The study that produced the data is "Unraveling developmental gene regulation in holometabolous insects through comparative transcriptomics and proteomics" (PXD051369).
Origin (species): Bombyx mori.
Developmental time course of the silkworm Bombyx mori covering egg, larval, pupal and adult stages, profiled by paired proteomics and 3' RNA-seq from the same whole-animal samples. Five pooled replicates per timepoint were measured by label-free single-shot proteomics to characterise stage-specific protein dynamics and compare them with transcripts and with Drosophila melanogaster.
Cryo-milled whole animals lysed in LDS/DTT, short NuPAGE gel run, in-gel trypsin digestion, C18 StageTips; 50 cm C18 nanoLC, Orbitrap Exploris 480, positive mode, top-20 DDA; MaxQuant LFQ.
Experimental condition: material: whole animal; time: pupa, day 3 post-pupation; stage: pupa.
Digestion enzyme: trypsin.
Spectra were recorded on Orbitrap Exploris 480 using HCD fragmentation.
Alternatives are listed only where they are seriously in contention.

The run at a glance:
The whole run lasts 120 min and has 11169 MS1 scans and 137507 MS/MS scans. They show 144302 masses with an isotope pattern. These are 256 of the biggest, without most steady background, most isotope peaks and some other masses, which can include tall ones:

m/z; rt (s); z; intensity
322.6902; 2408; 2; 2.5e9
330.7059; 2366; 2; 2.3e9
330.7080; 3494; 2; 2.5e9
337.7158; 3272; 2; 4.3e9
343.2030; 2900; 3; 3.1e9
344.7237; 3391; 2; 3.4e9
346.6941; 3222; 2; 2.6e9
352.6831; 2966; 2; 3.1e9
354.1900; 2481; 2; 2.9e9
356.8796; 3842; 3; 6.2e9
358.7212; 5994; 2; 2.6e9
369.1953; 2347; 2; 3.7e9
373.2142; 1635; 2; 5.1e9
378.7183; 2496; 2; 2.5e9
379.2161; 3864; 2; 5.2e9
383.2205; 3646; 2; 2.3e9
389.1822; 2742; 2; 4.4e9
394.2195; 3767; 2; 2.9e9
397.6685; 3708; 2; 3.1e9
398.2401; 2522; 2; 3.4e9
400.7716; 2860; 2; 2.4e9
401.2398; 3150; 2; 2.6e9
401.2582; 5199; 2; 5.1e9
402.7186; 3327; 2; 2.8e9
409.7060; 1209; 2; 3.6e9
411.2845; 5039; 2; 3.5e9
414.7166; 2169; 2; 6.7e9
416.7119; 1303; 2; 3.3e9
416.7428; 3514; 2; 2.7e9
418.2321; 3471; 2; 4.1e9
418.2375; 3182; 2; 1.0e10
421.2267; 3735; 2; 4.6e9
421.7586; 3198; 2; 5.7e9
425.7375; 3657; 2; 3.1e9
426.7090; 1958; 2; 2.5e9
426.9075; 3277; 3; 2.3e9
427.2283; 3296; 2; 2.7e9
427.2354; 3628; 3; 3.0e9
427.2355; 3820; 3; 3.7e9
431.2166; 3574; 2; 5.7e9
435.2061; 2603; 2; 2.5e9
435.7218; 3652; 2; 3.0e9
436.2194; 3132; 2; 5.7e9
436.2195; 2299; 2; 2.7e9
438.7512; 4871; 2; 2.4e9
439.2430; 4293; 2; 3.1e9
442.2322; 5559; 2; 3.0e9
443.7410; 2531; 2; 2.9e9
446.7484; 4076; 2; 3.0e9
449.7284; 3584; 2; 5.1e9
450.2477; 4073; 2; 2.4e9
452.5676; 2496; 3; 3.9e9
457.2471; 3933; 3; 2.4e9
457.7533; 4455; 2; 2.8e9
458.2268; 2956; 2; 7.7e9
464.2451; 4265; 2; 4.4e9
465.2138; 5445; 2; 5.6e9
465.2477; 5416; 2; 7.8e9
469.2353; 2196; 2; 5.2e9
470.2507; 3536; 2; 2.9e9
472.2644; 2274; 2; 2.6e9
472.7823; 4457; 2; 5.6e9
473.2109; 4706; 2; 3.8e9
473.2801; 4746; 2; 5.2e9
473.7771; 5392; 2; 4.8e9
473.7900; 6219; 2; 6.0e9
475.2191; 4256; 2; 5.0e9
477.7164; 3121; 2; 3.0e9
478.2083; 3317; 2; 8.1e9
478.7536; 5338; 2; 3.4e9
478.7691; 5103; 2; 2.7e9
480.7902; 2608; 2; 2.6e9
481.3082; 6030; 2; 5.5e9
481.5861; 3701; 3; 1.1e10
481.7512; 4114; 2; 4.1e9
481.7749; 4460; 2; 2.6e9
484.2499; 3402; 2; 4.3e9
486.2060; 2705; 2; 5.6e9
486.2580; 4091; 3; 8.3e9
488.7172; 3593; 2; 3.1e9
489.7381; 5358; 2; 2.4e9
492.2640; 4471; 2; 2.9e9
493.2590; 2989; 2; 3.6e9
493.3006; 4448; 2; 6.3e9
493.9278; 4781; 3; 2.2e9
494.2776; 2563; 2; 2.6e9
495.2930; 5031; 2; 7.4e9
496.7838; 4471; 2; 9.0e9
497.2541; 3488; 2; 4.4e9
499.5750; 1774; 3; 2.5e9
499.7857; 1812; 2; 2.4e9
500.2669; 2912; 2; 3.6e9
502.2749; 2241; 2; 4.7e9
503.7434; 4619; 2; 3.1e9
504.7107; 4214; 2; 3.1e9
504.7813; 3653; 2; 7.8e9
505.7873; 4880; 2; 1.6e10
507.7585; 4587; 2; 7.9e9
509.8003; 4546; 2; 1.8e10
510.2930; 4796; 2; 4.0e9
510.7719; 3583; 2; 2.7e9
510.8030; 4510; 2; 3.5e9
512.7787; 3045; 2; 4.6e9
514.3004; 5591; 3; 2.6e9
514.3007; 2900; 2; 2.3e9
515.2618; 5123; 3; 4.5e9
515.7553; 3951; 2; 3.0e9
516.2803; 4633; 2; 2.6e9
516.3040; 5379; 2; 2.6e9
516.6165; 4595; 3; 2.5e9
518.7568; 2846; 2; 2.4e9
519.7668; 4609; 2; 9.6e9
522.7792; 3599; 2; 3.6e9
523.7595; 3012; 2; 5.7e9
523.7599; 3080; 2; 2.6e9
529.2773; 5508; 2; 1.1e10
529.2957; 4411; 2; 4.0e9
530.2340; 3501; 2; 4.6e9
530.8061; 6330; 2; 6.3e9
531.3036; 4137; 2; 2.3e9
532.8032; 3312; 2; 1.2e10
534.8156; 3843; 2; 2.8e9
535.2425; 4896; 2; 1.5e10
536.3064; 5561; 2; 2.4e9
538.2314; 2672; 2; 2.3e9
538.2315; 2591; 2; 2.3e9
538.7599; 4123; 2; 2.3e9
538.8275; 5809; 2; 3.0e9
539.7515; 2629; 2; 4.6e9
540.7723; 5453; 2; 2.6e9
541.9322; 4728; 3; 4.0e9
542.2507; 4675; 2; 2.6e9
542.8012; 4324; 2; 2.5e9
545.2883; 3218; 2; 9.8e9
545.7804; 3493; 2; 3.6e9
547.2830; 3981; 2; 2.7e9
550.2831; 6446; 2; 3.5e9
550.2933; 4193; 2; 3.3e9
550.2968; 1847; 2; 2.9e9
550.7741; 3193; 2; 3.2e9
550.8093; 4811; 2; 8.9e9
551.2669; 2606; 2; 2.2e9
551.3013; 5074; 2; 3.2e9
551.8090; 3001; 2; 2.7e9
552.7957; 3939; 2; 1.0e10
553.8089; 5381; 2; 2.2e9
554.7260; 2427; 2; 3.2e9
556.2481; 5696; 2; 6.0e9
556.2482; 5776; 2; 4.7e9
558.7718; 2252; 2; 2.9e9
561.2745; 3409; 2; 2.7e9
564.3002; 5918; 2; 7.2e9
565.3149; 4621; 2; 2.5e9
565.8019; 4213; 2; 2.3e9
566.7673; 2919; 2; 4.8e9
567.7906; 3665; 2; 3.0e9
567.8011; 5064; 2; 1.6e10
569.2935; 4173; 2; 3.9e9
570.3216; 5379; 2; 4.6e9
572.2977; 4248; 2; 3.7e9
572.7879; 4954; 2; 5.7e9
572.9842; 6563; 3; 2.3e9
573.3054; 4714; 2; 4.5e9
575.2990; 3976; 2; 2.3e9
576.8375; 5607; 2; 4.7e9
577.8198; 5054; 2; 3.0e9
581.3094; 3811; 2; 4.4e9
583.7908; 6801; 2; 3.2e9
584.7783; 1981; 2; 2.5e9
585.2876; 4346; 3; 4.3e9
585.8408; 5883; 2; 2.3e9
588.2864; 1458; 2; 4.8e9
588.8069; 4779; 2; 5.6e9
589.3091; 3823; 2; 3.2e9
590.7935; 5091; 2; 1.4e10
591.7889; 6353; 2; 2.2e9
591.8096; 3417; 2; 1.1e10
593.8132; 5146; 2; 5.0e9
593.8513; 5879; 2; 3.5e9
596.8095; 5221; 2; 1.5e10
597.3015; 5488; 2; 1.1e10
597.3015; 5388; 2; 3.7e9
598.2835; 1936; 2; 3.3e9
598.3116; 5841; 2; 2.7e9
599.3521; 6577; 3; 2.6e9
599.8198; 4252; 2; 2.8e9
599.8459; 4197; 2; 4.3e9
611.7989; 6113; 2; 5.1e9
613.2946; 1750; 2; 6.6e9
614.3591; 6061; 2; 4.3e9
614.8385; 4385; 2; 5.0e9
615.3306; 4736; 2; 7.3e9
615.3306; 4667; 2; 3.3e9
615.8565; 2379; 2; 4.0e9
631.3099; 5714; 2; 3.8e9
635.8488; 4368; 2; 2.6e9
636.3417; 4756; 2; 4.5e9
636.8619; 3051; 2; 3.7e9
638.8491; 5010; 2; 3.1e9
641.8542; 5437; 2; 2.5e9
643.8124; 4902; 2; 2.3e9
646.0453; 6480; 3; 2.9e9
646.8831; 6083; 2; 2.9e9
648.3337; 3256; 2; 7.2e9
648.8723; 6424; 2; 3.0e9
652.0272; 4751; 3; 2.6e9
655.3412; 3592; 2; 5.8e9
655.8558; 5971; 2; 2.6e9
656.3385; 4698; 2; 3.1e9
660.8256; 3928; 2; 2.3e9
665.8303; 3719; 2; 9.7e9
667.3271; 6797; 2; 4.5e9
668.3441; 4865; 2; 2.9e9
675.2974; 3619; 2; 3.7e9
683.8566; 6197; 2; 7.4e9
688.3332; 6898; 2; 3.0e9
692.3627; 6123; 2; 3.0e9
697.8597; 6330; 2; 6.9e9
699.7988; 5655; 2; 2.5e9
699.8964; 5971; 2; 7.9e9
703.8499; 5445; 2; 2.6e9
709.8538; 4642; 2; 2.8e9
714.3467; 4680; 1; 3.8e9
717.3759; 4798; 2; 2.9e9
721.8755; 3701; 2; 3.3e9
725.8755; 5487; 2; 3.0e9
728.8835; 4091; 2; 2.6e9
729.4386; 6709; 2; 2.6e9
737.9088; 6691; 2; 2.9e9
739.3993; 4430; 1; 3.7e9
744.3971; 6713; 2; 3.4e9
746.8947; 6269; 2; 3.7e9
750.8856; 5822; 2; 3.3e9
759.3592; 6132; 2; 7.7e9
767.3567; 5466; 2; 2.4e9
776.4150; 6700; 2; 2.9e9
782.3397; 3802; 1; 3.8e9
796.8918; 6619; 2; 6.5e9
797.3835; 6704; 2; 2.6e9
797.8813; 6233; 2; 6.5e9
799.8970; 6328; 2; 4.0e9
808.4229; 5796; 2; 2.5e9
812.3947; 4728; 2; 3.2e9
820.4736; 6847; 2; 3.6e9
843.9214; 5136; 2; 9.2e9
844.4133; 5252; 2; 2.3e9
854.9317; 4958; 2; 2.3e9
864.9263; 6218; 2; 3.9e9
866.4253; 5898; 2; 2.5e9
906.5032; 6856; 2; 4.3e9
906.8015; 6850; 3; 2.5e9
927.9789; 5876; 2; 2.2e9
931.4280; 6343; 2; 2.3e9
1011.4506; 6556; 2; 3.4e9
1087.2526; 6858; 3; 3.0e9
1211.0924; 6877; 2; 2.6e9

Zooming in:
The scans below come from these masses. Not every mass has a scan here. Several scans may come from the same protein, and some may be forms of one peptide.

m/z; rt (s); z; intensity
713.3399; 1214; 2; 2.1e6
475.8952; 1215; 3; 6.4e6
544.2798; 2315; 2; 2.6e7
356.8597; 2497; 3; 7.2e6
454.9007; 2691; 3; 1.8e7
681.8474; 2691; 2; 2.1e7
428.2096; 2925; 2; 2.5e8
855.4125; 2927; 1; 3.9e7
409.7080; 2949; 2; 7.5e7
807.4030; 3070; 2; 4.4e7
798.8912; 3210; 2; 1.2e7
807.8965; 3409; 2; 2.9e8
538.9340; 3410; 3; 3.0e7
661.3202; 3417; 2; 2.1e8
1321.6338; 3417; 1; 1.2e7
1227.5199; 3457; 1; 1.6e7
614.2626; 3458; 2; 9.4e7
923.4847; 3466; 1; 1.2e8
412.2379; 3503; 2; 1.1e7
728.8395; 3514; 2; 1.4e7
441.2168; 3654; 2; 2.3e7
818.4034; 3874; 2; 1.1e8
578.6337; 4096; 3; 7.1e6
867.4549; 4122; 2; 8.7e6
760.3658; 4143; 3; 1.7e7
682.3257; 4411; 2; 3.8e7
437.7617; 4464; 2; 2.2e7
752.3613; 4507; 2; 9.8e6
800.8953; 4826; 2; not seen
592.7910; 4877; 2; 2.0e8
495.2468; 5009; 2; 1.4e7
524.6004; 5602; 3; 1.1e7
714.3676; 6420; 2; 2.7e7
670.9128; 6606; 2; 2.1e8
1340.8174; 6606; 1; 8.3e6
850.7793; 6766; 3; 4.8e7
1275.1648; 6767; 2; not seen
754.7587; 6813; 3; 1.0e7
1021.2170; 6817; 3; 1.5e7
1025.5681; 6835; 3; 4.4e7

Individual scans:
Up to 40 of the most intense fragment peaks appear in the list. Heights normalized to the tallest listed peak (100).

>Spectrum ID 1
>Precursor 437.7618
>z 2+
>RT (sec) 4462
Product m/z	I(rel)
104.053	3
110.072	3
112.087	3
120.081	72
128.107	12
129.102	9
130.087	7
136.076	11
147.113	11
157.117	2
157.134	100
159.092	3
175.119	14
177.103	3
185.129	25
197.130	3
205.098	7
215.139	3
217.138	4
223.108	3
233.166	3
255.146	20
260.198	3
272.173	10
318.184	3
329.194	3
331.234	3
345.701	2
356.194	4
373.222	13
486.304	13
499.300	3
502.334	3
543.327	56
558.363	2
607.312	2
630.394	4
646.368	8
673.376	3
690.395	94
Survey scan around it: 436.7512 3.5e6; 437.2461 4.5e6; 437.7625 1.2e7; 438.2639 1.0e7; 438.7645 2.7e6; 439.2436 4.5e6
Fragment assignments: 112.087 immonium R-NH3; 120.081 immonium F; 157.134 a2; 175.119 y1; 177.103 internal FG-CO; 185.129 b2; 197.130 internal IT-H2O; 205.098 internal FG; 215.139 internal IT; 255.146 y2-NH3; 272.173 y2; 318.184 internal IFG; 345.701 y6(2+); 356.194 y3-NH3; 373.222 y3; 486.304 y4; 543.327 y5; 690.395 y6
Leading candidate: AIFGITPR
Conf.: 0.95
From: NADH dehydrogenase [ubiquinone] 1 beta subcomplex subunit 1 (100302108, A0A8R2GD27)

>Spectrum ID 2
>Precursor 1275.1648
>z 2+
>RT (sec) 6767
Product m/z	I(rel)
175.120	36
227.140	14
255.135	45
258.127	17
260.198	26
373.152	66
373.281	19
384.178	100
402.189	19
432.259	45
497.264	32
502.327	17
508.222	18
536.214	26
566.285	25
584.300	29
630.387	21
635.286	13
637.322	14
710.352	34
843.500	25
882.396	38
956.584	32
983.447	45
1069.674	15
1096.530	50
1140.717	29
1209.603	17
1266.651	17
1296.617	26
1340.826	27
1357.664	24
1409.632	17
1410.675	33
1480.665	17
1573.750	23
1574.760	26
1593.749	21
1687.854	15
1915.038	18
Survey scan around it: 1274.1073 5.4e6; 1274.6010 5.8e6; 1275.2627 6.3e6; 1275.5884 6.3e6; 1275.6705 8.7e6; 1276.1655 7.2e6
Fragment assignments: 258.127 b2; 260.198 y2; 373.152 b3; 373.281 y3; 502.327 y4; 508.222 a4; 536.214 b4; 630.387 y5; 635.286 b5; 843.500 y7; 956.584 y8; 1069.674 y9; 1140.717 y10; 1266.651 parent-NH3(2+); 1340.826 y12; 1409.632 b12; 1480.665 b13; 1593.749 b14; 1915.038 y17
Leading candidate: AWDYVDDTDKSIAILNVQEILK
Conf.: 0.99
From: Fibroin light chain (FIBL, P21828)

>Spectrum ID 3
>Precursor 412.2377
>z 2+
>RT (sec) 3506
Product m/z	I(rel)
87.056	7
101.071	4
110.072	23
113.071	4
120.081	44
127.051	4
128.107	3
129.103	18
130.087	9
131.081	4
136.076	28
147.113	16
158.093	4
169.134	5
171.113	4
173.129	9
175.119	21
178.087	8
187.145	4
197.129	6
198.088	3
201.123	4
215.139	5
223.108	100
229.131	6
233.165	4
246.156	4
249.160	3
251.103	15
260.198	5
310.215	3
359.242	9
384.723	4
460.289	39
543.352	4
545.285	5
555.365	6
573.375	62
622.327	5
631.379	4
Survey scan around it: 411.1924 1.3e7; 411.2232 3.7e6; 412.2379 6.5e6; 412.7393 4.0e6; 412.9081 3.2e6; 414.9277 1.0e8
Fragment assignments: 136.076 immonium Y; 158.093 y1-NH3; 175.119 y1; 187.145 internal LT-CO; 197.129 internal LT-H2O; 215.139 internal LT; 223.108 a2; 229.131 y2-NH3; 246.156 y2; 251.103 b2; 359.242 y3; 460.289 y4; 555.365 y5-H2O; 573.375 y5
Leading candidate: SYLTLAR
Conf.: 0.99
From: Ubiquitin conjugation factor E4 B (A0A8R2ALX6)

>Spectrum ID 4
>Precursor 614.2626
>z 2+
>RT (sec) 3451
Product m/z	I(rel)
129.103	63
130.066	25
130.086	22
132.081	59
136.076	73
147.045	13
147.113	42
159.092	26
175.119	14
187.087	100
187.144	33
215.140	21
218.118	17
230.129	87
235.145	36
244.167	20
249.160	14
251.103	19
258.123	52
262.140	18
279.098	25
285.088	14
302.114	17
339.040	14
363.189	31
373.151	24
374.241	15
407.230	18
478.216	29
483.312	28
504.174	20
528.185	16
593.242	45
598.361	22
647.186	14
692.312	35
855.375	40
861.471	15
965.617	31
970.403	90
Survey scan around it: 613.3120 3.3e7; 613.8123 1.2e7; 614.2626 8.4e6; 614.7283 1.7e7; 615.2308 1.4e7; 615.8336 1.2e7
Against scan 2, this peptide measures about 1321.80 Da lighter. The peaks in common include scan 2's b2 and b3. Shifted by that mass: that scan's y17 to 593.242 (y5 here).
Fragment assignments: 129.103 y1-H2O; 130.086 y1-NH3; 136.076 immonium Y; 147.113 y1; 159.092 immonium W; 230.129 a2; 251.103 internal DY-CO; 258.123 b2; 262.140 y2; 279.098 internal DY; 302.114 internal WD; 363.189 y3; 373.151 b3; 478.216 y4; 593.242 y5; 692.312 y6; 855.375 y7; 970.403 y8
Leading candidate: AWDYVDDTDK
Conf.: 0.99
From: Fibroin light chain (FIBL, P21828)

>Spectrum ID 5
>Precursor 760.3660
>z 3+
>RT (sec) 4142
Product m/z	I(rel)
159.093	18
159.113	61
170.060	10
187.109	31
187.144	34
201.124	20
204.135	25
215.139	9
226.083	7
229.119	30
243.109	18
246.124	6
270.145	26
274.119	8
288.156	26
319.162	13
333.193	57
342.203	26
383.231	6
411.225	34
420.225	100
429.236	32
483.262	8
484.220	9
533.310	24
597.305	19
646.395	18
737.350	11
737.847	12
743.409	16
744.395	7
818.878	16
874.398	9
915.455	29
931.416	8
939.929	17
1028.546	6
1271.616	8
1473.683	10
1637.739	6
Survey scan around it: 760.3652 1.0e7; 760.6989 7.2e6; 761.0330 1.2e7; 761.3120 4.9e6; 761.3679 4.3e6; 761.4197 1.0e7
Fragment assignments: 159.113 a2; 187.109 b2; 204.135 y2; 270.145 b3-H2O; 288.156 b3; 319.162 y3; 383.231 b4-H2O; 597.305 internal PRDID; 737.350 y13(2+); 737.847 y13(2+) isotope; 818.878 y14(2+); 874.398 y15-NH3(2+); 915.455 y8; 931.416 y16-NH3(2+); 939.929 y16(2+); 1028.546 y9; 1271.616 y11; 1473.683 y13
Leading candidate: SVTINQYSDNEIPRDIDDGK
Conf.: 0.99
From: Fibroin light chain (FIBL, P21828)

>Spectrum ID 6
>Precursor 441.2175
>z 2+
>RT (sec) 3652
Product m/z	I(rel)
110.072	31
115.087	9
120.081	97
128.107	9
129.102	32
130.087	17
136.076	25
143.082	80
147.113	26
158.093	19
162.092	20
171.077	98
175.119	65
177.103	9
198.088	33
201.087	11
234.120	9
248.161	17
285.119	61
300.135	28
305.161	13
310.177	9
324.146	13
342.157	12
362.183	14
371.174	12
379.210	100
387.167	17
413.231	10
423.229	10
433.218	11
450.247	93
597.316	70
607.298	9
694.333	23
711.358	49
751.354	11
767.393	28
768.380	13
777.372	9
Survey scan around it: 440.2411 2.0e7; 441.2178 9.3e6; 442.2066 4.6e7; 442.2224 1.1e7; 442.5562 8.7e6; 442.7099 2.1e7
Fragment assignments: 120.081 immonium F; 143.082 a2; 158.093 y1-NH3; 171.077 b2; 175.119 y1; 285.119 b3; 305.161 y2-NH3; 362.183 y3-NH3; 379.210 y3; 433.218 y4-NH3; 450.247 y4; 597.316 y5; 694.333 y6-NH3; 711.358 y6; 751.354 y7-NH3; 768.380 y7
Leading candidate: [+26.0157]-SGNFAGFR
Conf.: 0.90
From: Fibroin light chain (FIBL, P21828)

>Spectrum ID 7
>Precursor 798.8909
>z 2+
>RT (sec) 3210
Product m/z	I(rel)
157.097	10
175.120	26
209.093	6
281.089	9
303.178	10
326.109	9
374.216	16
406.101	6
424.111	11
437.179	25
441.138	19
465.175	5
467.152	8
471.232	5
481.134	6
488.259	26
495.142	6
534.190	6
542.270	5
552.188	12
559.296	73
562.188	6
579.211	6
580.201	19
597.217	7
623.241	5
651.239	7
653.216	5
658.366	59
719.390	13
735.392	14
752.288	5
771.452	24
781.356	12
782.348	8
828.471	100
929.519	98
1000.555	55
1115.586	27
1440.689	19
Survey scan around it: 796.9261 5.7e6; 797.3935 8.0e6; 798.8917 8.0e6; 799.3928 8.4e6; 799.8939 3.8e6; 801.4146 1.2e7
Fragment assignments: 157.097 b2; 175.120 y1; 303.178 y2; 326.109 internal GN[-17.0265]GN; 374.216 y3; 465.175 b6-NH3; 471.232 y4-NH3; 488.259 y4; 542.270 y5-NH3; 559.296 y5; 580.201 b7-NH3; 651.239 b8-NH3; 658.366 y6; 752.288 b9-NH3; 771.452 y7; 828.471 y8; 929.519 y9; 1000.555 y10; 1115.586 y11; 1440.689 y15
Leading candidate: GVGN[-17.0265]GNDATGLVANAQR
Conf.: 0.40
Lower-ranked matches: GVGNGN[-17.0265]DATGLVANAQR (0.35)
Too few site-determining ions to place the modification firmly.
From: Fibroin light chain (FIBL, P21828), if the peptide is right

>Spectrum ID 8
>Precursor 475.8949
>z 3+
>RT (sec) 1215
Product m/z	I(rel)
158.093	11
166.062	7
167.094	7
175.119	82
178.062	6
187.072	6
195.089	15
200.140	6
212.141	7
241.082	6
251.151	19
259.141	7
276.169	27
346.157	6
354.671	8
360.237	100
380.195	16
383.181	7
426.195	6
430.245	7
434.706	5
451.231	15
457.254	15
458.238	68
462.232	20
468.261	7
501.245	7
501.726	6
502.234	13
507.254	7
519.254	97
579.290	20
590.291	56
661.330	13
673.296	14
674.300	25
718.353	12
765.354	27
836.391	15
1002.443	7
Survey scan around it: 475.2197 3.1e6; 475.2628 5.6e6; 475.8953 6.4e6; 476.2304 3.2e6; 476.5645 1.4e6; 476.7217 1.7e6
Fragment assignments: 158.093 y1-NH3; 175.119 y1; 187.072 internal EG; 251.151 b2; 259.141 y2-NH3; 276.169 y2; 346.157 b6-NH3(2+); 354.671 b6(2+); 380.195 b3; 383.181 b7(2+); 451.231 b4; 462.232 y4; 501.245 y5-H2O; 519.254 y5; 579.290 b5; 590.291 y6; 661.330 y7; 718.353 y8; 765.354 b7; 836.391 b8
Leading candidate: IHEAQEGAAGGETR
Conf.: 0.99
From: Ubiquitin conjugation factor E4 B (A0A8R2ALX6)

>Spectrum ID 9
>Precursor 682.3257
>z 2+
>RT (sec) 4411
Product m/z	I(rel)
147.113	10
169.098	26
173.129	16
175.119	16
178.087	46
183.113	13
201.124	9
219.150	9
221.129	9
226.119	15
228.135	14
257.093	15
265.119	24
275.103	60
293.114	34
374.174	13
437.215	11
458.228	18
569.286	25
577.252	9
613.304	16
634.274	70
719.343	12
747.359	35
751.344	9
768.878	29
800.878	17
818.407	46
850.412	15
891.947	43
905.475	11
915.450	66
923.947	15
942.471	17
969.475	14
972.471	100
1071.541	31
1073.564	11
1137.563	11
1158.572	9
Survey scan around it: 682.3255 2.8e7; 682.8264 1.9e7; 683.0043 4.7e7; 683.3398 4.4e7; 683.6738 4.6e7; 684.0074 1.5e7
Fragment assignments: 169.098 internal PA; 175.119 y1; 178.087 a1; 226.119 internal GPA; 265.119 a2; 275.103 b2-H2O; 293.114 b2; 374.174 b3-H2O; 458.228 y10(2+); 577.252 y6; 634.274 y7; 747.359 y8; 915.450 y10; 972.471 y11; 1071.541 y12; 1158.572 y13
Leading candidate: [+42.0106]-YSVGPALGC[+57.0215]AGGGR
Conf.: 0.85
From: Fibroin light chain (FIBL, P21828)

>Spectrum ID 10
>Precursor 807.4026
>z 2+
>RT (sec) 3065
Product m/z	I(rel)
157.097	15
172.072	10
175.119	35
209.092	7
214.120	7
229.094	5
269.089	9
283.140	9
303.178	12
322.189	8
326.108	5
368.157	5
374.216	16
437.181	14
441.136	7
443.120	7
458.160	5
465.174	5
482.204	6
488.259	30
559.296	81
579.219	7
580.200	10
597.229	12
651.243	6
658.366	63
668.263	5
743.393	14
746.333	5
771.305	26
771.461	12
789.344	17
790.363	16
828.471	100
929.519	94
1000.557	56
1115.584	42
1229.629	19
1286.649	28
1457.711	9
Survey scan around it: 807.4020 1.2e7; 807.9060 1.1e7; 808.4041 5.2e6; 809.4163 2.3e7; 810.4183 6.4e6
Fragment assignments: 157.097 b2; 172.072 internal GN; 175.119 y1; 214.120 b3; 229.094 internal GNG; 303.178 y2; 368.157 b5-NH3; 374.216 y3; 482.204 b6-NH3; 488.259 y4; 559.296 y5; 597.229 b7-NH3; 658.366 y6; 668.263 b8-NH3; 828.471 y8; 929.519 y9; 1000.557 y10; 1115.584 y11; 1229.629 y12; 1286.649 y13; 1457.711 y15
Leading candidate: GVGNGNDATGLVANAQR
Conf.: 0.99
From: Fibroin light chain (FIBL, P21828)

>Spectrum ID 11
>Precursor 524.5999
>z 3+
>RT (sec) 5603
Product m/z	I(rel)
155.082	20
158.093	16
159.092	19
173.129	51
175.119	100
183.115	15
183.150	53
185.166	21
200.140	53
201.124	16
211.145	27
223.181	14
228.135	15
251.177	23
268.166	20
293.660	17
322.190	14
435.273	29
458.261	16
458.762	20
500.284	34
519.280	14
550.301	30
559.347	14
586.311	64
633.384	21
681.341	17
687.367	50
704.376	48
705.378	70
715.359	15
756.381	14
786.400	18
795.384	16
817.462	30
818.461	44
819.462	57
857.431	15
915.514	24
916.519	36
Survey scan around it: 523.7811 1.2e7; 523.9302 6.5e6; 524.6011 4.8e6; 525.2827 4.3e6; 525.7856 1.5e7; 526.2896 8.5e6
Fragment assignments: 158.093 y1-NH3; 159.092 immonium W; 175.119 y1; 185.166 a2; 293.660 y4(2+); 586.311 y4; 687.367 a6; 715.359 b6; 786.400 b7; 857.431 b8
Leading candidate: VIEELMAAEPQWR
Conf.: 0.90
From: Ubiquitin conjugation factor E4 B (A0A8R2ALX6)

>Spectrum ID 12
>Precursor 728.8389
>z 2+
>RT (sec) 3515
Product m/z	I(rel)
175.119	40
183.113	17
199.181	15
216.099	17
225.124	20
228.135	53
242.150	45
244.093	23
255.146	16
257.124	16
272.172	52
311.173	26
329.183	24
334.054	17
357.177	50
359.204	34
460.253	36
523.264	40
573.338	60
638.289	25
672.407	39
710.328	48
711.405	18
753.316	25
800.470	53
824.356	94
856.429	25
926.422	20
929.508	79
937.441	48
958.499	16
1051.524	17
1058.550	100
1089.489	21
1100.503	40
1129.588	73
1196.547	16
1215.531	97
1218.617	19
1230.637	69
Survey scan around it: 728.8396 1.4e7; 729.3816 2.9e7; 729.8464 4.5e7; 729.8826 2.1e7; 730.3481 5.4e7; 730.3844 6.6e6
Fragment assignments: 175.119 y1; 225.124 b2-NH3; 242.150 b2; 329.183 a3; 357.177 b3; 523.264 y4; 638.289 y5; 753.316 y6; 824.356 y7; 937.441 y8; 1100.503 y9; 1215.531 y10
Leading candidate: LQDYIADDQGYR
Conf.: 0.99
From: Cuticle protein (A0A8R2M5U0)
Probably co-isolated: LNTAEEQVLTSPR (2+, m/z 729.38): 228.135 b2; 272.172 y2; 359.204 y3; 460.253 y4; 573.338 y5; 672.407 y6; 800.470 y7; 929.508 y8; 1058.550 y9; 1129.588 y10; 1230.637 y11

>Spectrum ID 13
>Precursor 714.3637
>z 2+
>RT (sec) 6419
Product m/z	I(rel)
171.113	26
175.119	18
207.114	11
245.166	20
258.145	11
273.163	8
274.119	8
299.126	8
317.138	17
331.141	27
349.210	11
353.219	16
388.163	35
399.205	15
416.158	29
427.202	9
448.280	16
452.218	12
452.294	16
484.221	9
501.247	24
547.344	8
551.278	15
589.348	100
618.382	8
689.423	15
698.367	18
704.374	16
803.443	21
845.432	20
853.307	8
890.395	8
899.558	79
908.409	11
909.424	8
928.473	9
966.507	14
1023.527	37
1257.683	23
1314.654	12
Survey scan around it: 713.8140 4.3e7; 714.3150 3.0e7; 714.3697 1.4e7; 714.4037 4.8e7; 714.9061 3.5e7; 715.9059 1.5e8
Fragment assignments: 171.113 b2; 175.119 y1; 258.145 b3; 589.348 y5; 704.374 y6; 803.443 y7; 966.507 y8; 1023.527 y9; 1314.654 y12
Leading candidate: IGSFGYVDPFGIR
Conf.: 0.90
From: Cuticle protein (A0A8R2M5U0)

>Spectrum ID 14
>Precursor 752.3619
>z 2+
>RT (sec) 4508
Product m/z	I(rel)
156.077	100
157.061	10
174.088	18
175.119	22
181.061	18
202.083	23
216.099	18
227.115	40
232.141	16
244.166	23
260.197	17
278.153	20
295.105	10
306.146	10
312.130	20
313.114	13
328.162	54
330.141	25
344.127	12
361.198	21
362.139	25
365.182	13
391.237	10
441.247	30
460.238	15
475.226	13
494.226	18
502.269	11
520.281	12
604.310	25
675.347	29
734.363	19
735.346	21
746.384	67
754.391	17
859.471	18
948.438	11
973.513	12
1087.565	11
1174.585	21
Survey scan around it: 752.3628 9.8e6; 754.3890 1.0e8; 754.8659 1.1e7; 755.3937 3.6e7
Fragment assignments: 156.077 y1; 174.088 a2; 202.083 b2; 216.099 internal SQ; 227.115 y2; 306.146 internal AAY; 312.130 b3-H2O; 313.114 b3-NH3; 328.162 y3; 330.141 b3; 441.247 y4; 604.310 y5; 675.347 y6; 746.384 y7; 859.471 y8; 973.513 y9; 1087.565 y10; 1174.585 y11
Leading candidate: NSQSNNIAAYITAH
Conf.: 0.99
From: Fibroin light chain (FIBL, P21828)

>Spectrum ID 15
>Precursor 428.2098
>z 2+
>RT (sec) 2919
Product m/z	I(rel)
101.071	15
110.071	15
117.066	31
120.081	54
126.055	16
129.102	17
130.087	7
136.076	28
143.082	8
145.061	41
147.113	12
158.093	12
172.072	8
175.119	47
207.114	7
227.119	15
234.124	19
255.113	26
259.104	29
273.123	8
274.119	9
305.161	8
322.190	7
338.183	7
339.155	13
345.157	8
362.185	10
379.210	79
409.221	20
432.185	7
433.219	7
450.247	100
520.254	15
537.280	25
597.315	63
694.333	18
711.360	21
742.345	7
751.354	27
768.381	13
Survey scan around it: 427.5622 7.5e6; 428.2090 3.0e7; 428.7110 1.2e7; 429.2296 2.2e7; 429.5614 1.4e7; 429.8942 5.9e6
Relative to scan 6, this peptide measures about 26.02 Da lighter. Shared peaks include scan 6's y1, y3, y4, y5, y6 and y7. Moved by the same mass: scan 6's b2 to 145.061, b3 to 259.104.
Fragment assignments: 117.066 a2; 120.081 immonium F; 145.061 b2; 158.093 y1-NH3; 172.072 internal GN; 175.119 y1; 259.104 b3; 305.161 y2-NH3; 322.190 y2; 362.185 y3-NH3; 379.210 y3; 433.219 y4-NH3; 450.247 y4; 597.315 y5; 694.333 y6-NH3; 711.360 y6; 751.354 y7-NH3; 768.381 y7
Leading candidate: SGNFAGFR
Conf.: 0.99
From: Fibroin light chain (FIBL, P21828)

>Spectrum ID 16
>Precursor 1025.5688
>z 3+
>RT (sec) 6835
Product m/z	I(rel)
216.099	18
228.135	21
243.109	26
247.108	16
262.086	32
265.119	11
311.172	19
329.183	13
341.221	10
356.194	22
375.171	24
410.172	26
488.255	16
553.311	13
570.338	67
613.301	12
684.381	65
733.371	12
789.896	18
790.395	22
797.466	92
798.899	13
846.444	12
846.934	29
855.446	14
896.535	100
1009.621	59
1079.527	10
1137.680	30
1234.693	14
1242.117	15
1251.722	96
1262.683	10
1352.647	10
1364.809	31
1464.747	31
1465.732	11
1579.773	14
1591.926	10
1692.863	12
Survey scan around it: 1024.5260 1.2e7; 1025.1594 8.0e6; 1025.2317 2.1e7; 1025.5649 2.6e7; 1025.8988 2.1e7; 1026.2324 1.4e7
Fragment assignments: 216.099 b2; 228.135 internal NL; 243.109 internal QN; 311.172 b3-H2O; 329.183 b3; 341.221 internal LNL; 356.194 internal QNL; 553.311 y5-NH3; 570.338 y5; 613.301 b6-NH3; 684.381 y6; 733.371 b14-NH3(2+); 789.896 b15-H2O(2+); 790.395 b15-NH3(2+); 797.466 y7; 798.899 b15(2+); 846.444 b16-H2O(2+); 846.934 b16-NH3(2+); 855.446 b16(2+); 896.535 y8; 1009.621 y9; 1137.680 y10; 1234.693 y11-NH3; 1251.722 y11; 1352.647 b13-NH3; 1364.809 y12; 1464.747 b14-H2O; 1465.732 b14-NH3; 1579.773 b15-NH3; 1591.926 y14; 1692.863 b16-NH3
Leading candidate: QSLGPFFGHVGQNLNLINQLVINPGQLR picked at isotope +1
Conf.: 0.90
From: Fibroin light chain (FIBL, P21828)

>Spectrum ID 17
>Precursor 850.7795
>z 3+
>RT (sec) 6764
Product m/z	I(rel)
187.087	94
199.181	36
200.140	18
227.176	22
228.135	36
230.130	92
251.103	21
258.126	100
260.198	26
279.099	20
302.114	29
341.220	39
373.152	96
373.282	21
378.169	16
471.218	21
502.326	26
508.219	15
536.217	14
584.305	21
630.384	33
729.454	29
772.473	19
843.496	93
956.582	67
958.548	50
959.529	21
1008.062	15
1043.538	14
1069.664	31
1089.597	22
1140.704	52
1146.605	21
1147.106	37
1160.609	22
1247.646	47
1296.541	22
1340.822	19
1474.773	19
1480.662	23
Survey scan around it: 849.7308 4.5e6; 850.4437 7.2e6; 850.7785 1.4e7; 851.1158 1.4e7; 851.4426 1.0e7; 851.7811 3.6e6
Fragment assignments: 199.181 internal IL-CO; 200.140 internal LN-CO; 227.176 internal IL; 228.135 internal LN; 230.130 a2; 251.103 internal DY-CO; 258.126 b2; 260.198 y2; 279.099 internal DY; 302.114 internal WD; 341.220 internal ILN; 373.152 b3; 373.282 y3; 378.169 internal DYV; 471.218 internal NVQE; 502.326 y4; 508.219 a4; 536.217 b4; 630.384 y5; 729.454 y6; 843.496 y7; 956.582 y8; 1069.664 y9; 1140.704 y10; 1146.605 y20(2+); 1147.106 y20(2+) isotope; 1296.541 b11; 1340.822 y12; 1480.662 b13
Leading candidate: AWDYVDDTDKSIAILNVQEILK picked at isotope +1
Conf.: 0.99
From: Fibroin light chain (FIBL, P21828)

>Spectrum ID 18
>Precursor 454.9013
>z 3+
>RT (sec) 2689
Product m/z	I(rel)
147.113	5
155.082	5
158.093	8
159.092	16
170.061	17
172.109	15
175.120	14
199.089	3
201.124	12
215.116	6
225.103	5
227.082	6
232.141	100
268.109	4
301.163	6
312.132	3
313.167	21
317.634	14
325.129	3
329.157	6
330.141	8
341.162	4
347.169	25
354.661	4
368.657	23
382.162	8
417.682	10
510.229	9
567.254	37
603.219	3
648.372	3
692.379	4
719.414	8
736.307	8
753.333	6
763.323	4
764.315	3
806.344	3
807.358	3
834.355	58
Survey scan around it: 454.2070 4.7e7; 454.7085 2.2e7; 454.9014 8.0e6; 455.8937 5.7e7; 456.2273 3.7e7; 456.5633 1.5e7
Fragment assignments: 158.093 y1-NH3; 175.120 y1; 201.124 a2; 648.372 y6; 719.414 y7
Leading candidate: DIDDGKASSVISR
Conf.: 0.90
From: Fibroin light chain (FIBL, P21828)

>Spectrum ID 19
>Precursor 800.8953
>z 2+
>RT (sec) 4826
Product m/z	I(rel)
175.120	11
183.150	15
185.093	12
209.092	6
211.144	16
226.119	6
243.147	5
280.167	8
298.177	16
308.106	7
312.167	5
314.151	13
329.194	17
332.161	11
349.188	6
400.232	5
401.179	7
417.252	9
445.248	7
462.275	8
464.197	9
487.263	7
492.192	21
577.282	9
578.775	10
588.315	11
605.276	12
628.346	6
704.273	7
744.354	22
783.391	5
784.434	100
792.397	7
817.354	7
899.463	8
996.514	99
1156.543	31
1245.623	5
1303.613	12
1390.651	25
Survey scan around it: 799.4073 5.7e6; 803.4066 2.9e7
Fragment assignments: 175.120 y1; 183.150 a2; 185.093 internal PS; 211.144 b2; 226.119 internal APG; 280.167 b3-H2O; 298.177 b3; 308.106 internal FC[+57.0215]; 312.167 y3-NH3; 314.151 internal PSF-H2O; 329.194 y3; 332.161 internal PSF; 400.232 y4; 417.252 a4; 445.248 b4; 487.263 y5; 492.192 internal PSFC[+57.0215]; 577.282 a5; 578.775 y11(2+); 588.315 y6; 605.276 b5; 704.273 internal PSFC[+57.0215]PD; 744.354 y14(2+); 784.434 y8; 817.354 b7; 899.463 y9; 996.514 y10; 1156.543 y11; 1303.613 y12; 1390.651 y13
Leading candidate: LPSFC[+57.0215]PDPVTSAPGR
Conf.: 0.99
From: Ubiquitin conjugation factor E4 B (A0A8R2ALX6)

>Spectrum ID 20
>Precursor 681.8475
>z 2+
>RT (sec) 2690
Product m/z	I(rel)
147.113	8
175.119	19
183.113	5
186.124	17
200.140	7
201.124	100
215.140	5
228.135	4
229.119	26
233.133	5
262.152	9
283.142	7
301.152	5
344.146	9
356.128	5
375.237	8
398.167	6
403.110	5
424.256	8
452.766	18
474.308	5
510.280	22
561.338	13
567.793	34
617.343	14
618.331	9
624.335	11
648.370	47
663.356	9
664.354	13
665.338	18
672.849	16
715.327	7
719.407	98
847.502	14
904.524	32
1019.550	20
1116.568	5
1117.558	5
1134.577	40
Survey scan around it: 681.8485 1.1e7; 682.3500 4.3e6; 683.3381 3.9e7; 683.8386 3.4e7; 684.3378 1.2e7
The same neutral mass as scan 18, in a different charge state and at about the same time. Recurring here: scan 18's y1, y6 and y7.
Fragment assignments: 175.119 y1; 186.124 internal GK; 200.140 internal KA; 201.124 a2; 229.119 b2; 262.152 y2; 301.152 internal DGK; 344.146 b3; 375.237 y3; 424.256 y8(2+); 452.766 y9(2+); 474.308 y4; 510.280 y10(2+); 561.338 y5; 567.793 y11(2+); 624.335 y12(2+); 648.370 y6; 672.849 parent-H2O(2+); 715.327 b7; 719.407 y7; 847.502 y8; 904.524 y9; 1019.550 y10; 1116.568 y11-H2O; 1117.558 y11-NH3; 1134.577 y11
Leading candidate: DIDDGKASSVISR
Conf.: 0.99
From: Fibroin light chain (FIBL, P21828)

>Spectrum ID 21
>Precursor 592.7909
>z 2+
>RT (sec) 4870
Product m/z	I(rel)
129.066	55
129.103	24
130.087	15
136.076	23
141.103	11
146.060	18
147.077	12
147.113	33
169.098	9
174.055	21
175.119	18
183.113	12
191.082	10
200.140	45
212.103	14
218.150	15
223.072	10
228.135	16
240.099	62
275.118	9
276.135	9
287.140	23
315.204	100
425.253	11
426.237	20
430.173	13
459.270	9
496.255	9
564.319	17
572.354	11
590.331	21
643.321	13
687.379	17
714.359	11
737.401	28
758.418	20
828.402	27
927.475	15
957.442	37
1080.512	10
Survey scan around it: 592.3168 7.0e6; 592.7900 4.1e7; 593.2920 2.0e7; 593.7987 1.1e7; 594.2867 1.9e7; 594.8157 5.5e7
Fragment assignments: 175.119 y1; 200.140 a2; 228.135 b2; 496.255 y4; 643.321 y5; 714.359 y6; 828.402 y7; 957.442 y8
Leading candidate: NLENAFSSFR
Conf.: 0.99
From: Peroxisomal membrane protein 11B (A0A8R2AI45)

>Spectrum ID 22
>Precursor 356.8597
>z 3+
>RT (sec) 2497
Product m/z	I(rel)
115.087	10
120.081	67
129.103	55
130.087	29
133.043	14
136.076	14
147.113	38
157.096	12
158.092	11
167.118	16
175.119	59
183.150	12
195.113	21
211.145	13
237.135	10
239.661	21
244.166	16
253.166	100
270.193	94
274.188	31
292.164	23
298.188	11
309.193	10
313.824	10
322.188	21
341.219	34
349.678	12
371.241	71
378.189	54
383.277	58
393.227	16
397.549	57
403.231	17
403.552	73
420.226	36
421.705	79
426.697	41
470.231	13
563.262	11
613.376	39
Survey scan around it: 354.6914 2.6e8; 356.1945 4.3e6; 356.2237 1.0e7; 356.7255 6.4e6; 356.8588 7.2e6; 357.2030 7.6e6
Fragment assignments: 133.043 immonium C(cam); 158.092 y1-NH3; 167.118 b2-H2O; 175.119 y1; 274.188 y2; 322.188 b3; 393.227 b4; 403.231 y3; 563.262 y4
Leading candidate: ALHALC[+57.0215]EVR
Conf.: 0.90
From: Ubiquitin conjugation factor E4 B (A0A8R2ALX6)

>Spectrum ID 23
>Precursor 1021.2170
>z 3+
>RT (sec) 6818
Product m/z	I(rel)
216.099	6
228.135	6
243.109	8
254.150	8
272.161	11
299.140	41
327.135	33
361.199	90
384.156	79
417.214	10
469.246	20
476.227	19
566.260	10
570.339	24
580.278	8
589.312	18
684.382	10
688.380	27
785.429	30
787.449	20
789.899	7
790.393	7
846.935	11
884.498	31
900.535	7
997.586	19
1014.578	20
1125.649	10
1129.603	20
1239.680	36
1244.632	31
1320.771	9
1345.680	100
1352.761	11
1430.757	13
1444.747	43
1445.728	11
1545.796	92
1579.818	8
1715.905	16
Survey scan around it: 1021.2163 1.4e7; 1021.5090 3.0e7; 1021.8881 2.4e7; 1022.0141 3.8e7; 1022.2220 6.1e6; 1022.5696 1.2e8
Fragment assignments: 216.099 b2; 570.339 y5; 684.382 y6; 785.429 y7; 789.899 b15-H2O(2+); 790.393 b15-NH3(2+); 846.935 b16-NH3(2+); 884.498 y8; 997.586 y9; 1125.649 y10; 1239.680 y11; 1352.761 y12
Leading candidate: QSLGPFFGHVGQNLNLINQLVTNPGQLR
Conf.: 0.90
From: a variant or close relative of Fibroin light chain (FIBL, P21828)
Probably co-isolated: YYGITVTDDNLVVIDWR (2+, m/z 1021.52): 327.135 b2; 361.199 y2; 384.156 b3; 476.227 y3; 589.312 y4; 688.380 y5; 787.449 y6; 900.535 y7; 1014.578 y8; 1129.603 y9; 1244.632 y10; 1345.680 y11; 1444.747 y12; 1545.796 y13; 1715.905 y15

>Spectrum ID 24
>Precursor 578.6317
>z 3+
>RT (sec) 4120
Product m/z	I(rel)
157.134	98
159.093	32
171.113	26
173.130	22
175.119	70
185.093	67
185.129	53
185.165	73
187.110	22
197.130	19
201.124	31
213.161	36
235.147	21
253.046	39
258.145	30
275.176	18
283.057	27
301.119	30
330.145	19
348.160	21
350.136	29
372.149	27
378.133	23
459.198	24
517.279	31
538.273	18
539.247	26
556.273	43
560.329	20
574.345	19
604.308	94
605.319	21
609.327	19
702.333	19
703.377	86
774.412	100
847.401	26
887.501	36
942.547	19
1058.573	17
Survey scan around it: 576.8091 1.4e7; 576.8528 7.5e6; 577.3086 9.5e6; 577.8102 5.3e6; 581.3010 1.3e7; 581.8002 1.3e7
Fragment assignments: 157.134 a2; 171.113 internal AV; 185.129 b2; 187.110 internal VS; 258.145 y2-NH3; 275.176 y2; 330.145 internal SNQ; 517.279 y4; 539.247 b6-NH3; 556.273 b6; 604.308 y5; 703.377 y6; 774.412 y7; 847.401 b8; 887.501 y8
Leading candidate: ALADNAYQIAVSNQQK
Conf.: 0.99
From: Ubiquitin conjugation factor E4 B (A0A8R2ALX6)

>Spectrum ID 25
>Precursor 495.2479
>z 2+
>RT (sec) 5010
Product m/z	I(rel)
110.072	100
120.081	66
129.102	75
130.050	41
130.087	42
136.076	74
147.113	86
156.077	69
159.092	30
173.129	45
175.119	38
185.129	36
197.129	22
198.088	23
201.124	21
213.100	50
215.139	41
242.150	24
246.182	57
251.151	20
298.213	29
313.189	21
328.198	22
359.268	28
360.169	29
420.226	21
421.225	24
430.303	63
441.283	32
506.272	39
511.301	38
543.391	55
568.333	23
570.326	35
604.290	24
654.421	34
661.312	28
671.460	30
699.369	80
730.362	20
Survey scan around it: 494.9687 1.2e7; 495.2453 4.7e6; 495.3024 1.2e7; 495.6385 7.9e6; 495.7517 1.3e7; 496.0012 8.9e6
Fragment assignments: 110.072 immonium H; 120.081 immonium F; 156.077 y1; 198.088 b2-H2O; 213.100 y2; 360.169 y3; 604.290 y5; 661.312 y6
Leading candidate: QSLGPFFGH
Conf.: 0.99
From: Fibroin light chain (FIBL, P21828)

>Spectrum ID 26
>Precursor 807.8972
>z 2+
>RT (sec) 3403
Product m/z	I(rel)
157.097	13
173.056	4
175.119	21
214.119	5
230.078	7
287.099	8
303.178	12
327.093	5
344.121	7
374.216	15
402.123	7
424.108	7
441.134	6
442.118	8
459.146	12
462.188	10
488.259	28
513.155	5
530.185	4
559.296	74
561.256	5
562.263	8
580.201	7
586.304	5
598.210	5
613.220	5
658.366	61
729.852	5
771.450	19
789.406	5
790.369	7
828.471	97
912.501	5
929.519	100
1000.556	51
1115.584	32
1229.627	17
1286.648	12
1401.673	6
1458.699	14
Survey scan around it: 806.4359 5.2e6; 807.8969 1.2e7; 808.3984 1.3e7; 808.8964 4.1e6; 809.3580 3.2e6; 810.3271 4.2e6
Compared with scan 10, the neutral mass is about 0.99 Da heavier. Shared peaks include scan 10's y5, y6, y8, y9, y10, y11, y12 and y13. Shifted by that mass: that scan's y15 to 1458.699.
Fragment assignments: 157.097 b2; 173.056 internal GN[+0.9840]; 175.119 y1; 214.119 b3; 230.078 internal ND; 287.099 internal N[+0.9840]GN; 303.178 y2; 344.121 internal GN[+0.9840]GN; 374.216 y3; 488.259 y4; 559.296 y5; 598.210 b7-NH3; 658.366 y6; 729.852 y15(2+); 771.450 y7; 828.471 y8; 929.519 y9; 1000.556 y10; 1115.584 y11; 1229.627 y12; 1286.648 y13; 1401.673 y14; 1458.699 y15
Leading candidate: GVGN[+0.9840]GNDATGLVANAQR
Conf.: 0.99
From: Fibroin light chain (FIBL, P21828)

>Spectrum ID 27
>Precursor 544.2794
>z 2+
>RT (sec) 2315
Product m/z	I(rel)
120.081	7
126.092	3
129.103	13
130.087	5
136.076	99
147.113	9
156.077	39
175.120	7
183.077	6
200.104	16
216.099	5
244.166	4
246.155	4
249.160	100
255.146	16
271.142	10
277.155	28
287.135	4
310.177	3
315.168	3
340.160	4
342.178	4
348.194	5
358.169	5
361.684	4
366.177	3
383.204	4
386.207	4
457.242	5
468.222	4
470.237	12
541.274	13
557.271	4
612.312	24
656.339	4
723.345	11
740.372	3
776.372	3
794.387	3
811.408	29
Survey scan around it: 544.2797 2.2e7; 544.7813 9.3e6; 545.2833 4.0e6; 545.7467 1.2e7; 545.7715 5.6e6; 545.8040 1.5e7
Fragment assignments: 136.076 immonium Y; 156.077 y1; 200.104 internal AQ; 216.099 internal SQ; 249.160 a2; 255.146 y2; 271.142 y5(2+); 277.155 b2; 287.135 internal ASQ; 315.168 internal SQV; 342.178 internal AQAA; 348.194 b3; 361.684 y7-H2O(2+); 366.177 y3-NH3; 383.204 y3; 386.207 internal ASQV; 470.237 y4; 541.274 y5; 612.312 y6; 723.345 y7-NH3; 740.372 y7; 794.387 y8-NH3; 811.408 y8
Leading candidate: YIAQAASQVH
Conf.: 0.99
From: Fibroin light chain (FIBL, P21828)

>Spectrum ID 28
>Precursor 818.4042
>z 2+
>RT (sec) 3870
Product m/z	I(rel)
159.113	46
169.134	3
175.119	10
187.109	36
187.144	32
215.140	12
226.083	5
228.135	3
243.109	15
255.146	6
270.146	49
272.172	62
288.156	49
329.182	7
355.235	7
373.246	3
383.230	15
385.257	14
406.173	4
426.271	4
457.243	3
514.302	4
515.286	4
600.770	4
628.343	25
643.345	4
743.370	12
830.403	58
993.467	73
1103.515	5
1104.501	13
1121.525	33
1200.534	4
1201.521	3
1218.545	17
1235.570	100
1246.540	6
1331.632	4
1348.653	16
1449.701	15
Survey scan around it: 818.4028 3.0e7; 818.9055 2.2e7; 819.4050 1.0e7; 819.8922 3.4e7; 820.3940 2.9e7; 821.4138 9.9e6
Against scan 5, the neutral mass is about 643.28 Da lighter. The peaks in common include scan 5's b2 and b3. Moved by the same mass: that scan's y8 to 272.172 (y2 here), y9 to 385.257 (y3 here), y11 to 628.343 (y5 here), y13 to 830.403 (y7 here).
Fragment assignments: 159.113 a2; 175.119 y1; 187.109 b2; 187.144 internal TI-CO; 215.140 internal TI; 228.135 internal IN; 243.109 internal NQ; 255.146 y2-NH3; 270.146 b3-H2O; 272.172 y2; 288.156 b3; 329.182 internal TIN; 383.230 b4-H2O; 385.257 y3; 406.173 internal NQY; 457.243 internal TINQ; 514.302 y4; 515.286 b5; 628.343 y5; 643.345 b6; 743.370 y6; 830.403 y7; 993.467 y8; 1103.515 y9-H2O; 1104.501 b10-H2O; 1121.525 y9; 1218.545 y10-NH3; 1235.570 y10; 1331.632 y11-NH3; 1348.653 y11; 1449.701 y12
Leading candidate: SVTINQYSDNEIPR
Conf.: 0.99
From: Fibroin light chain (FIBL, P21828)

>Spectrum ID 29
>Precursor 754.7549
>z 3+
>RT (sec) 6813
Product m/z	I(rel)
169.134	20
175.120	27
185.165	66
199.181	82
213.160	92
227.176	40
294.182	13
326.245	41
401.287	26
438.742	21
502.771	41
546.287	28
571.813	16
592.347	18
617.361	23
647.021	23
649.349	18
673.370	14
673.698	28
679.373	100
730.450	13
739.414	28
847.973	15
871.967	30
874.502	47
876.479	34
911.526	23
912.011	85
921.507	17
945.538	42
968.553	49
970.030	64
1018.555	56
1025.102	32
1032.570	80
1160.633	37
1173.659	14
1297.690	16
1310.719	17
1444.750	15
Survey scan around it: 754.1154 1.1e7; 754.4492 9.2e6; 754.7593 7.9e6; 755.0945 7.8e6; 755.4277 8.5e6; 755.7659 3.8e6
Fragment assignments: 175.120 y1; 199.181 a2; 227.176 b2; 294.182 internal PPV; 401.287 y3; 571.813 y11-H2O(2+); 592.347 internal PPVAQV; 617.361 y5; 647.021 y18(3+); 649.349 y12(2+); 679.373 y19(3+); 730.450 y6; 871.967 y16(2+); 874.502 y8; 921.507 y17(2+); 945.538 y9; 970.030 y18(2+); 1018.555 y19(2+); 1032.570 y10; 1160.633 y11; 1297.690 y12; 1444.750 y13
Leading candidate: LLPPVAQVFHQSAGSITDLLR
Conf.: 0.90
From: Fibroin light chain (FIBL, P21828)

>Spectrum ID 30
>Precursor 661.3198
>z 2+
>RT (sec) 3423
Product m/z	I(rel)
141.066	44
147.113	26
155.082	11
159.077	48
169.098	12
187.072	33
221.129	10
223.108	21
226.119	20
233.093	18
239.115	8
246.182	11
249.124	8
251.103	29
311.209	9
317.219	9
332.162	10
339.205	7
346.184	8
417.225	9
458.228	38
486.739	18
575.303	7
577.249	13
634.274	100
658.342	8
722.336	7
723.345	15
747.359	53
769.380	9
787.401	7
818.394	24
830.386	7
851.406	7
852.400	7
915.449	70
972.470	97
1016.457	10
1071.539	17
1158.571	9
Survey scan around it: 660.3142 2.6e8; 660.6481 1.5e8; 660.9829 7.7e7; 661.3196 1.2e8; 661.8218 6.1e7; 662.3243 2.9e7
Relative to scan 9, the neutral mass is about 42.01 Da lighter. The peaks in common include that scan's y6, y7, y8, y10, y10(2+), y11, y12 and y13. Moved by the same mass: scan 9's b2 to 251.103.
Fragment assignments: 155.082 internal GP; 169.098 internal PA; 223.108 a2; 226.119 internal GPA; 233.093 b2-H2O; 251.103 b2; 332.162 b3-H2O; 339.205 internal GPAL; 346.184 y4; 417.225 y5; 458.228 y10(2+); 486.739 y11(2+); 577.249 y6; 634.274 y7; 747.359 y8; 818.394 y9; 915.449 y10; 972.470 y11; 1071.539 y12; 1158.571 y13
Leading candidate: YSVGPALGC[+57.0215]AGGGR
Conf.: 0.99
From: Fibroin light chain (FIBL, P21828)

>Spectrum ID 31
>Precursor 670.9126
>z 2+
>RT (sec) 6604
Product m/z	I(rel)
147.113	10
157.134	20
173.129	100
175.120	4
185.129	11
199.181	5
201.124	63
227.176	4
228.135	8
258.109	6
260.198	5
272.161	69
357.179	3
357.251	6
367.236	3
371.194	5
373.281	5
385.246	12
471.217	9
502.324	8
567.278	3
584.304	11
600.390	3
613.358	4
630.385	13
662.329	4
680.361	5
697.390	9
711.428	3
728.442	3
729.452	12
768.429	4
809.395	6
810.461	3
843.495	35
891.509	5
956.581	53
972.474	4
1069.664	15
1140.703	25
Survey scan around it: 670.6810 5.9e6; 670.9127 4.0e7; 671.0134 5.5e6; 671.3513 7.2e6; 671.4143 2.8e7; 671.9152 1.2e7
Relative to scan 2, the neutral mass is about 1208.50 Da lighter. The peaks in common include that scan's y2, y3, y4, y5, y7, y8, y9 and y10. Shifted by that mass: that scan's b12 to 201.124 (b2 here), b13 to 272.161 (b3 here), b14 to 385.246 (b4 here).
Fragment assignments: 147.113 y1; 157.134 internal IA-CO; 173.129 a2; 185.129 internal IA; 199.181 internal IL-CO; 201.124 b2; 227.176 internal IL; 228.135 internal LN; 258.109 internal QE; 260.198 y2; 272.161 b3; 357.179 internal VQE; 357.251 a4; 367.236 b4-H2O; 371.194 internal QEI; 373.281 y3; 385.246 b4; 502.324 y4; 613.358 y5-NH3; 630.385 y5; 729.452 y6; 843.495 y7; 956.581 y8; 1069.664 y9; 1140.703 y10
Leading candidate: SIAILNVQEILK
Conf.: 0.99
From: Fibroin light chain (FIBL, P21828)

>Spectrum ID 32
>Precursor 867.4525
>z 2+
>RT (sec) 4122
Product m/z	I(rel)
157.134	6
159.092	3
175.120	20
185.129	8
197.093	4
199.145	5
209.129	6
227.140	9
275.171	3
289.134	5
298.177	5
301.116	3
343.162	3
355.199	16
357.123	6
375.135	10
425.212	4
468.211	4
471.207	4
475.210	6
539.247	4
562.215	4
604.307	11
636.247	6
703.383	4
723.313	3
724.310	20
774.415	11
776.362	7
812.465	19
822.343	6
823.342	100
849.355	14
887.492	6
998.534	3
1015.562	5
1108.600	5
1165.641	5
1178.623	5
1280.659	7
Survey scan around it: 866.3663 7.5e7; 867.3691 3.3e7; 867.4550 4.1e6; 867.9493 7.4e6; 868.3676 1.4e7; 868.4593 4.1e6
Same neutral mass as scan 24, in a different charge state and at about the same time. Shared peaks include scan 24's b2, y2, y5, y6, y7 and y8.
Fragment assignments: 157.134 a2; 185.129 b2; 275.171 y2; 468.211 b5-NH3; 539.247 b6-NH3; 604.307 y5; 703.383 y6; 774.415 y7; 887.492 y8; 998.534 y9-NH3; 1015.562 y9; 1178.623 y10
Leading candidate: ALADNAYQIAVSNQQK
Conf.: 0.90
From: Ubiquitin conjugation factor E4 B (A0A8R2ALX6)

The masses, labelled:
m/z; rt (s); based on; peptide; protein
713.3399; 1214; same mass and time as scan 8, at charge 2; IHEAQEGAAGGETR; Ubiquitin conjugation factor E4 B (A0A8R2ALX6)
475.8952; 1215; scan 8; IHEAQEGAAGGETR; Ubiquitin conjugation factor E4 B (A0A8R2ALX6)
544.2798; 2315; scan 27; YIAQAASQVH; FIBL
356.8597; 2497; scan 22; ALHALC[+57.0215]EVR; Ubiquitin conjugation factor E4 B (A0A8R2ALX6)
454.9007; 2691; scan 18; DIDDGKASSVISR; FIBL
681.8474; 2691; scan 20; DIDDGKASSVISR; FIBL
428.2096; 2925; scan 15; SGNFAGFR; FIBL
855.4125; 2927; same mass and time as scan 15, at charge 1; SGNFAGFR; FIBL
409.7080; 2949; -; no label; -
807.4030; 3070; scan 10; GVGNGNDATGLVANAQR; FIBL
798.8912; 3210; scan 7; GVGN[-17.0265]GNDATGLVANAQR (only a guess); FIBL, if the peptide is right
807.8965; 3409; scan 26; GVGN[+0.9840]GNDATGLVANAQR; FIBL
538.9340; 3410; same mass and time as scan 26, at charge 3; GVGN[+0.9840]GNDATGLVANAQR; FIBL
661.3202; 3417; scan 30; YSVGPALGC[+57.0215]AGGGR; FIBL
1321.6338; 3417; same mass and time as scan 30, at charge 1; YSVGPALGC[+57.0215]AGGGR; FIBL
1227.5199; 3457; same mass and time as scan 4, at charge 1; AWDYVDDTDK; FIBL
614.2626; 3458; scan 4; AWDYVDDTDK; FIBL
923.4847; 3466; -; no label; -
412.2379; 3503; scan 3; SYLTLAR; Ubiquitin conjugation factor E4 B (A0A8R2ALX6)
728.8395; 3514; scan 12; LQDYIADDQGYR; Cuticle protein (A0A8R2M5U0)
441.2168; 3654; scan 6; [+26.0157]-SGNFAGFR; FIBL
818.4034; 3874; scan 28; SVTINQYSDNEIPR; FIBL
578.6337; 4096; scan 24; ALADNAYQIAVSNQQK; Ubiquitin conjugation factor E4 B (A0A8R2ALX6)
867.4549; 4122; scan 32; ALADNAYQIAVSNQQK; Ubiquitin conjugation factor E4 B (A0A8R2ALX6)
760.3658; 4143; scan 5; SVTINQYSDNEIPRDIDDGK; FIBL
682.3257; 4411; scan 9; [+42.0106]-YSVGPALGC[+57.0215]AGGGR; FIBL
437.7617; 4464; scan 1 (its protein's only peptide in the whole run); AIFGITPR; NADH dehydrogenase [ubiquinone] 1 beta subcomplex subunit 1 (A0A8R2GD27) (rests on one peptide)
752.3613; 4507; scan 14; NSQSNNIAAYITAH; FIBL
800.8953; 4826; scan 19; LPSFC[+57.0215]PDPVTSAPGR; Ubiquitin conjugation factor E4 B (A0A8R2ALX6)
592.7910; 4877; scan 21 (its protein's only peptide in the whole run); NLENAFSSFR; Peroxisomal membrane protein 11B (A0A8R2AI45) (rests on one peptide)
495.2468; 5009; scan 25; QSLGPFFGH; FIBL
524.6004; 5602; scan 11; VIEELMAAEPQWR; Ubiquitin conjugation factor E4 B (A0A8R2ALX6)
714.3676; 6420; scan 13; IGSFGYVDPFGIR; Cuticle protein (A0A8R2M5U0)
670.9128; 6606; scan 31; SIAILNVQEILK; FIBL
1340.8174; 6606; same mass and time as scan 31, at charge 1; SIAILNVQEILK; FIBL
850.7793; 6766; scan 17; AWDYVDDTDKSIAILNVQEILK picked at isotope +1; FIBL
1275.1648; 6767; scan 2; AWDYVDDTDKSIAILNVQEILK; FIBL
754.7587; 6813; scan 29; LLPPVAQVFHQSAGSITDLLR; FIBL
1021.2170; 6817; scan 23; QSLGPFFGHVGQNLNLINQLVTNPGQLR; a variant or close relative of FIBL
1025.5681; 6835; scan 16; QSLGPFFGHVGQNLNLINQLVINPGQLR picked at isotope +1; FIBL

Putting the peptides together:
- Scans 2, 4, 5, 6, 9, 10, 14, 15, 16, 17, 18, 20, 23, 25, 26, 27, 28, 29, 30 and 31: 15 peptides of Fibroin light chain (FIBL, P21828) or of its close relatives. Scan 7 may belong here too.
- Scans 3, 8, 11, 19, 22, 24 and 32: 6 peptides of Ubiquitin conjugation factor E4 B (A0A8R2ALX6). These scans cover residues 483-491, 508-522, 724-736, 977-990, 1003-1009 and 1124-1139 of its 1218 residues.
- Scans 12 and 13: 2 peptides of Cuticle protein (A0A8R2M5U0). These scans cover residues 78-89 and 298-310 of its 347 residues.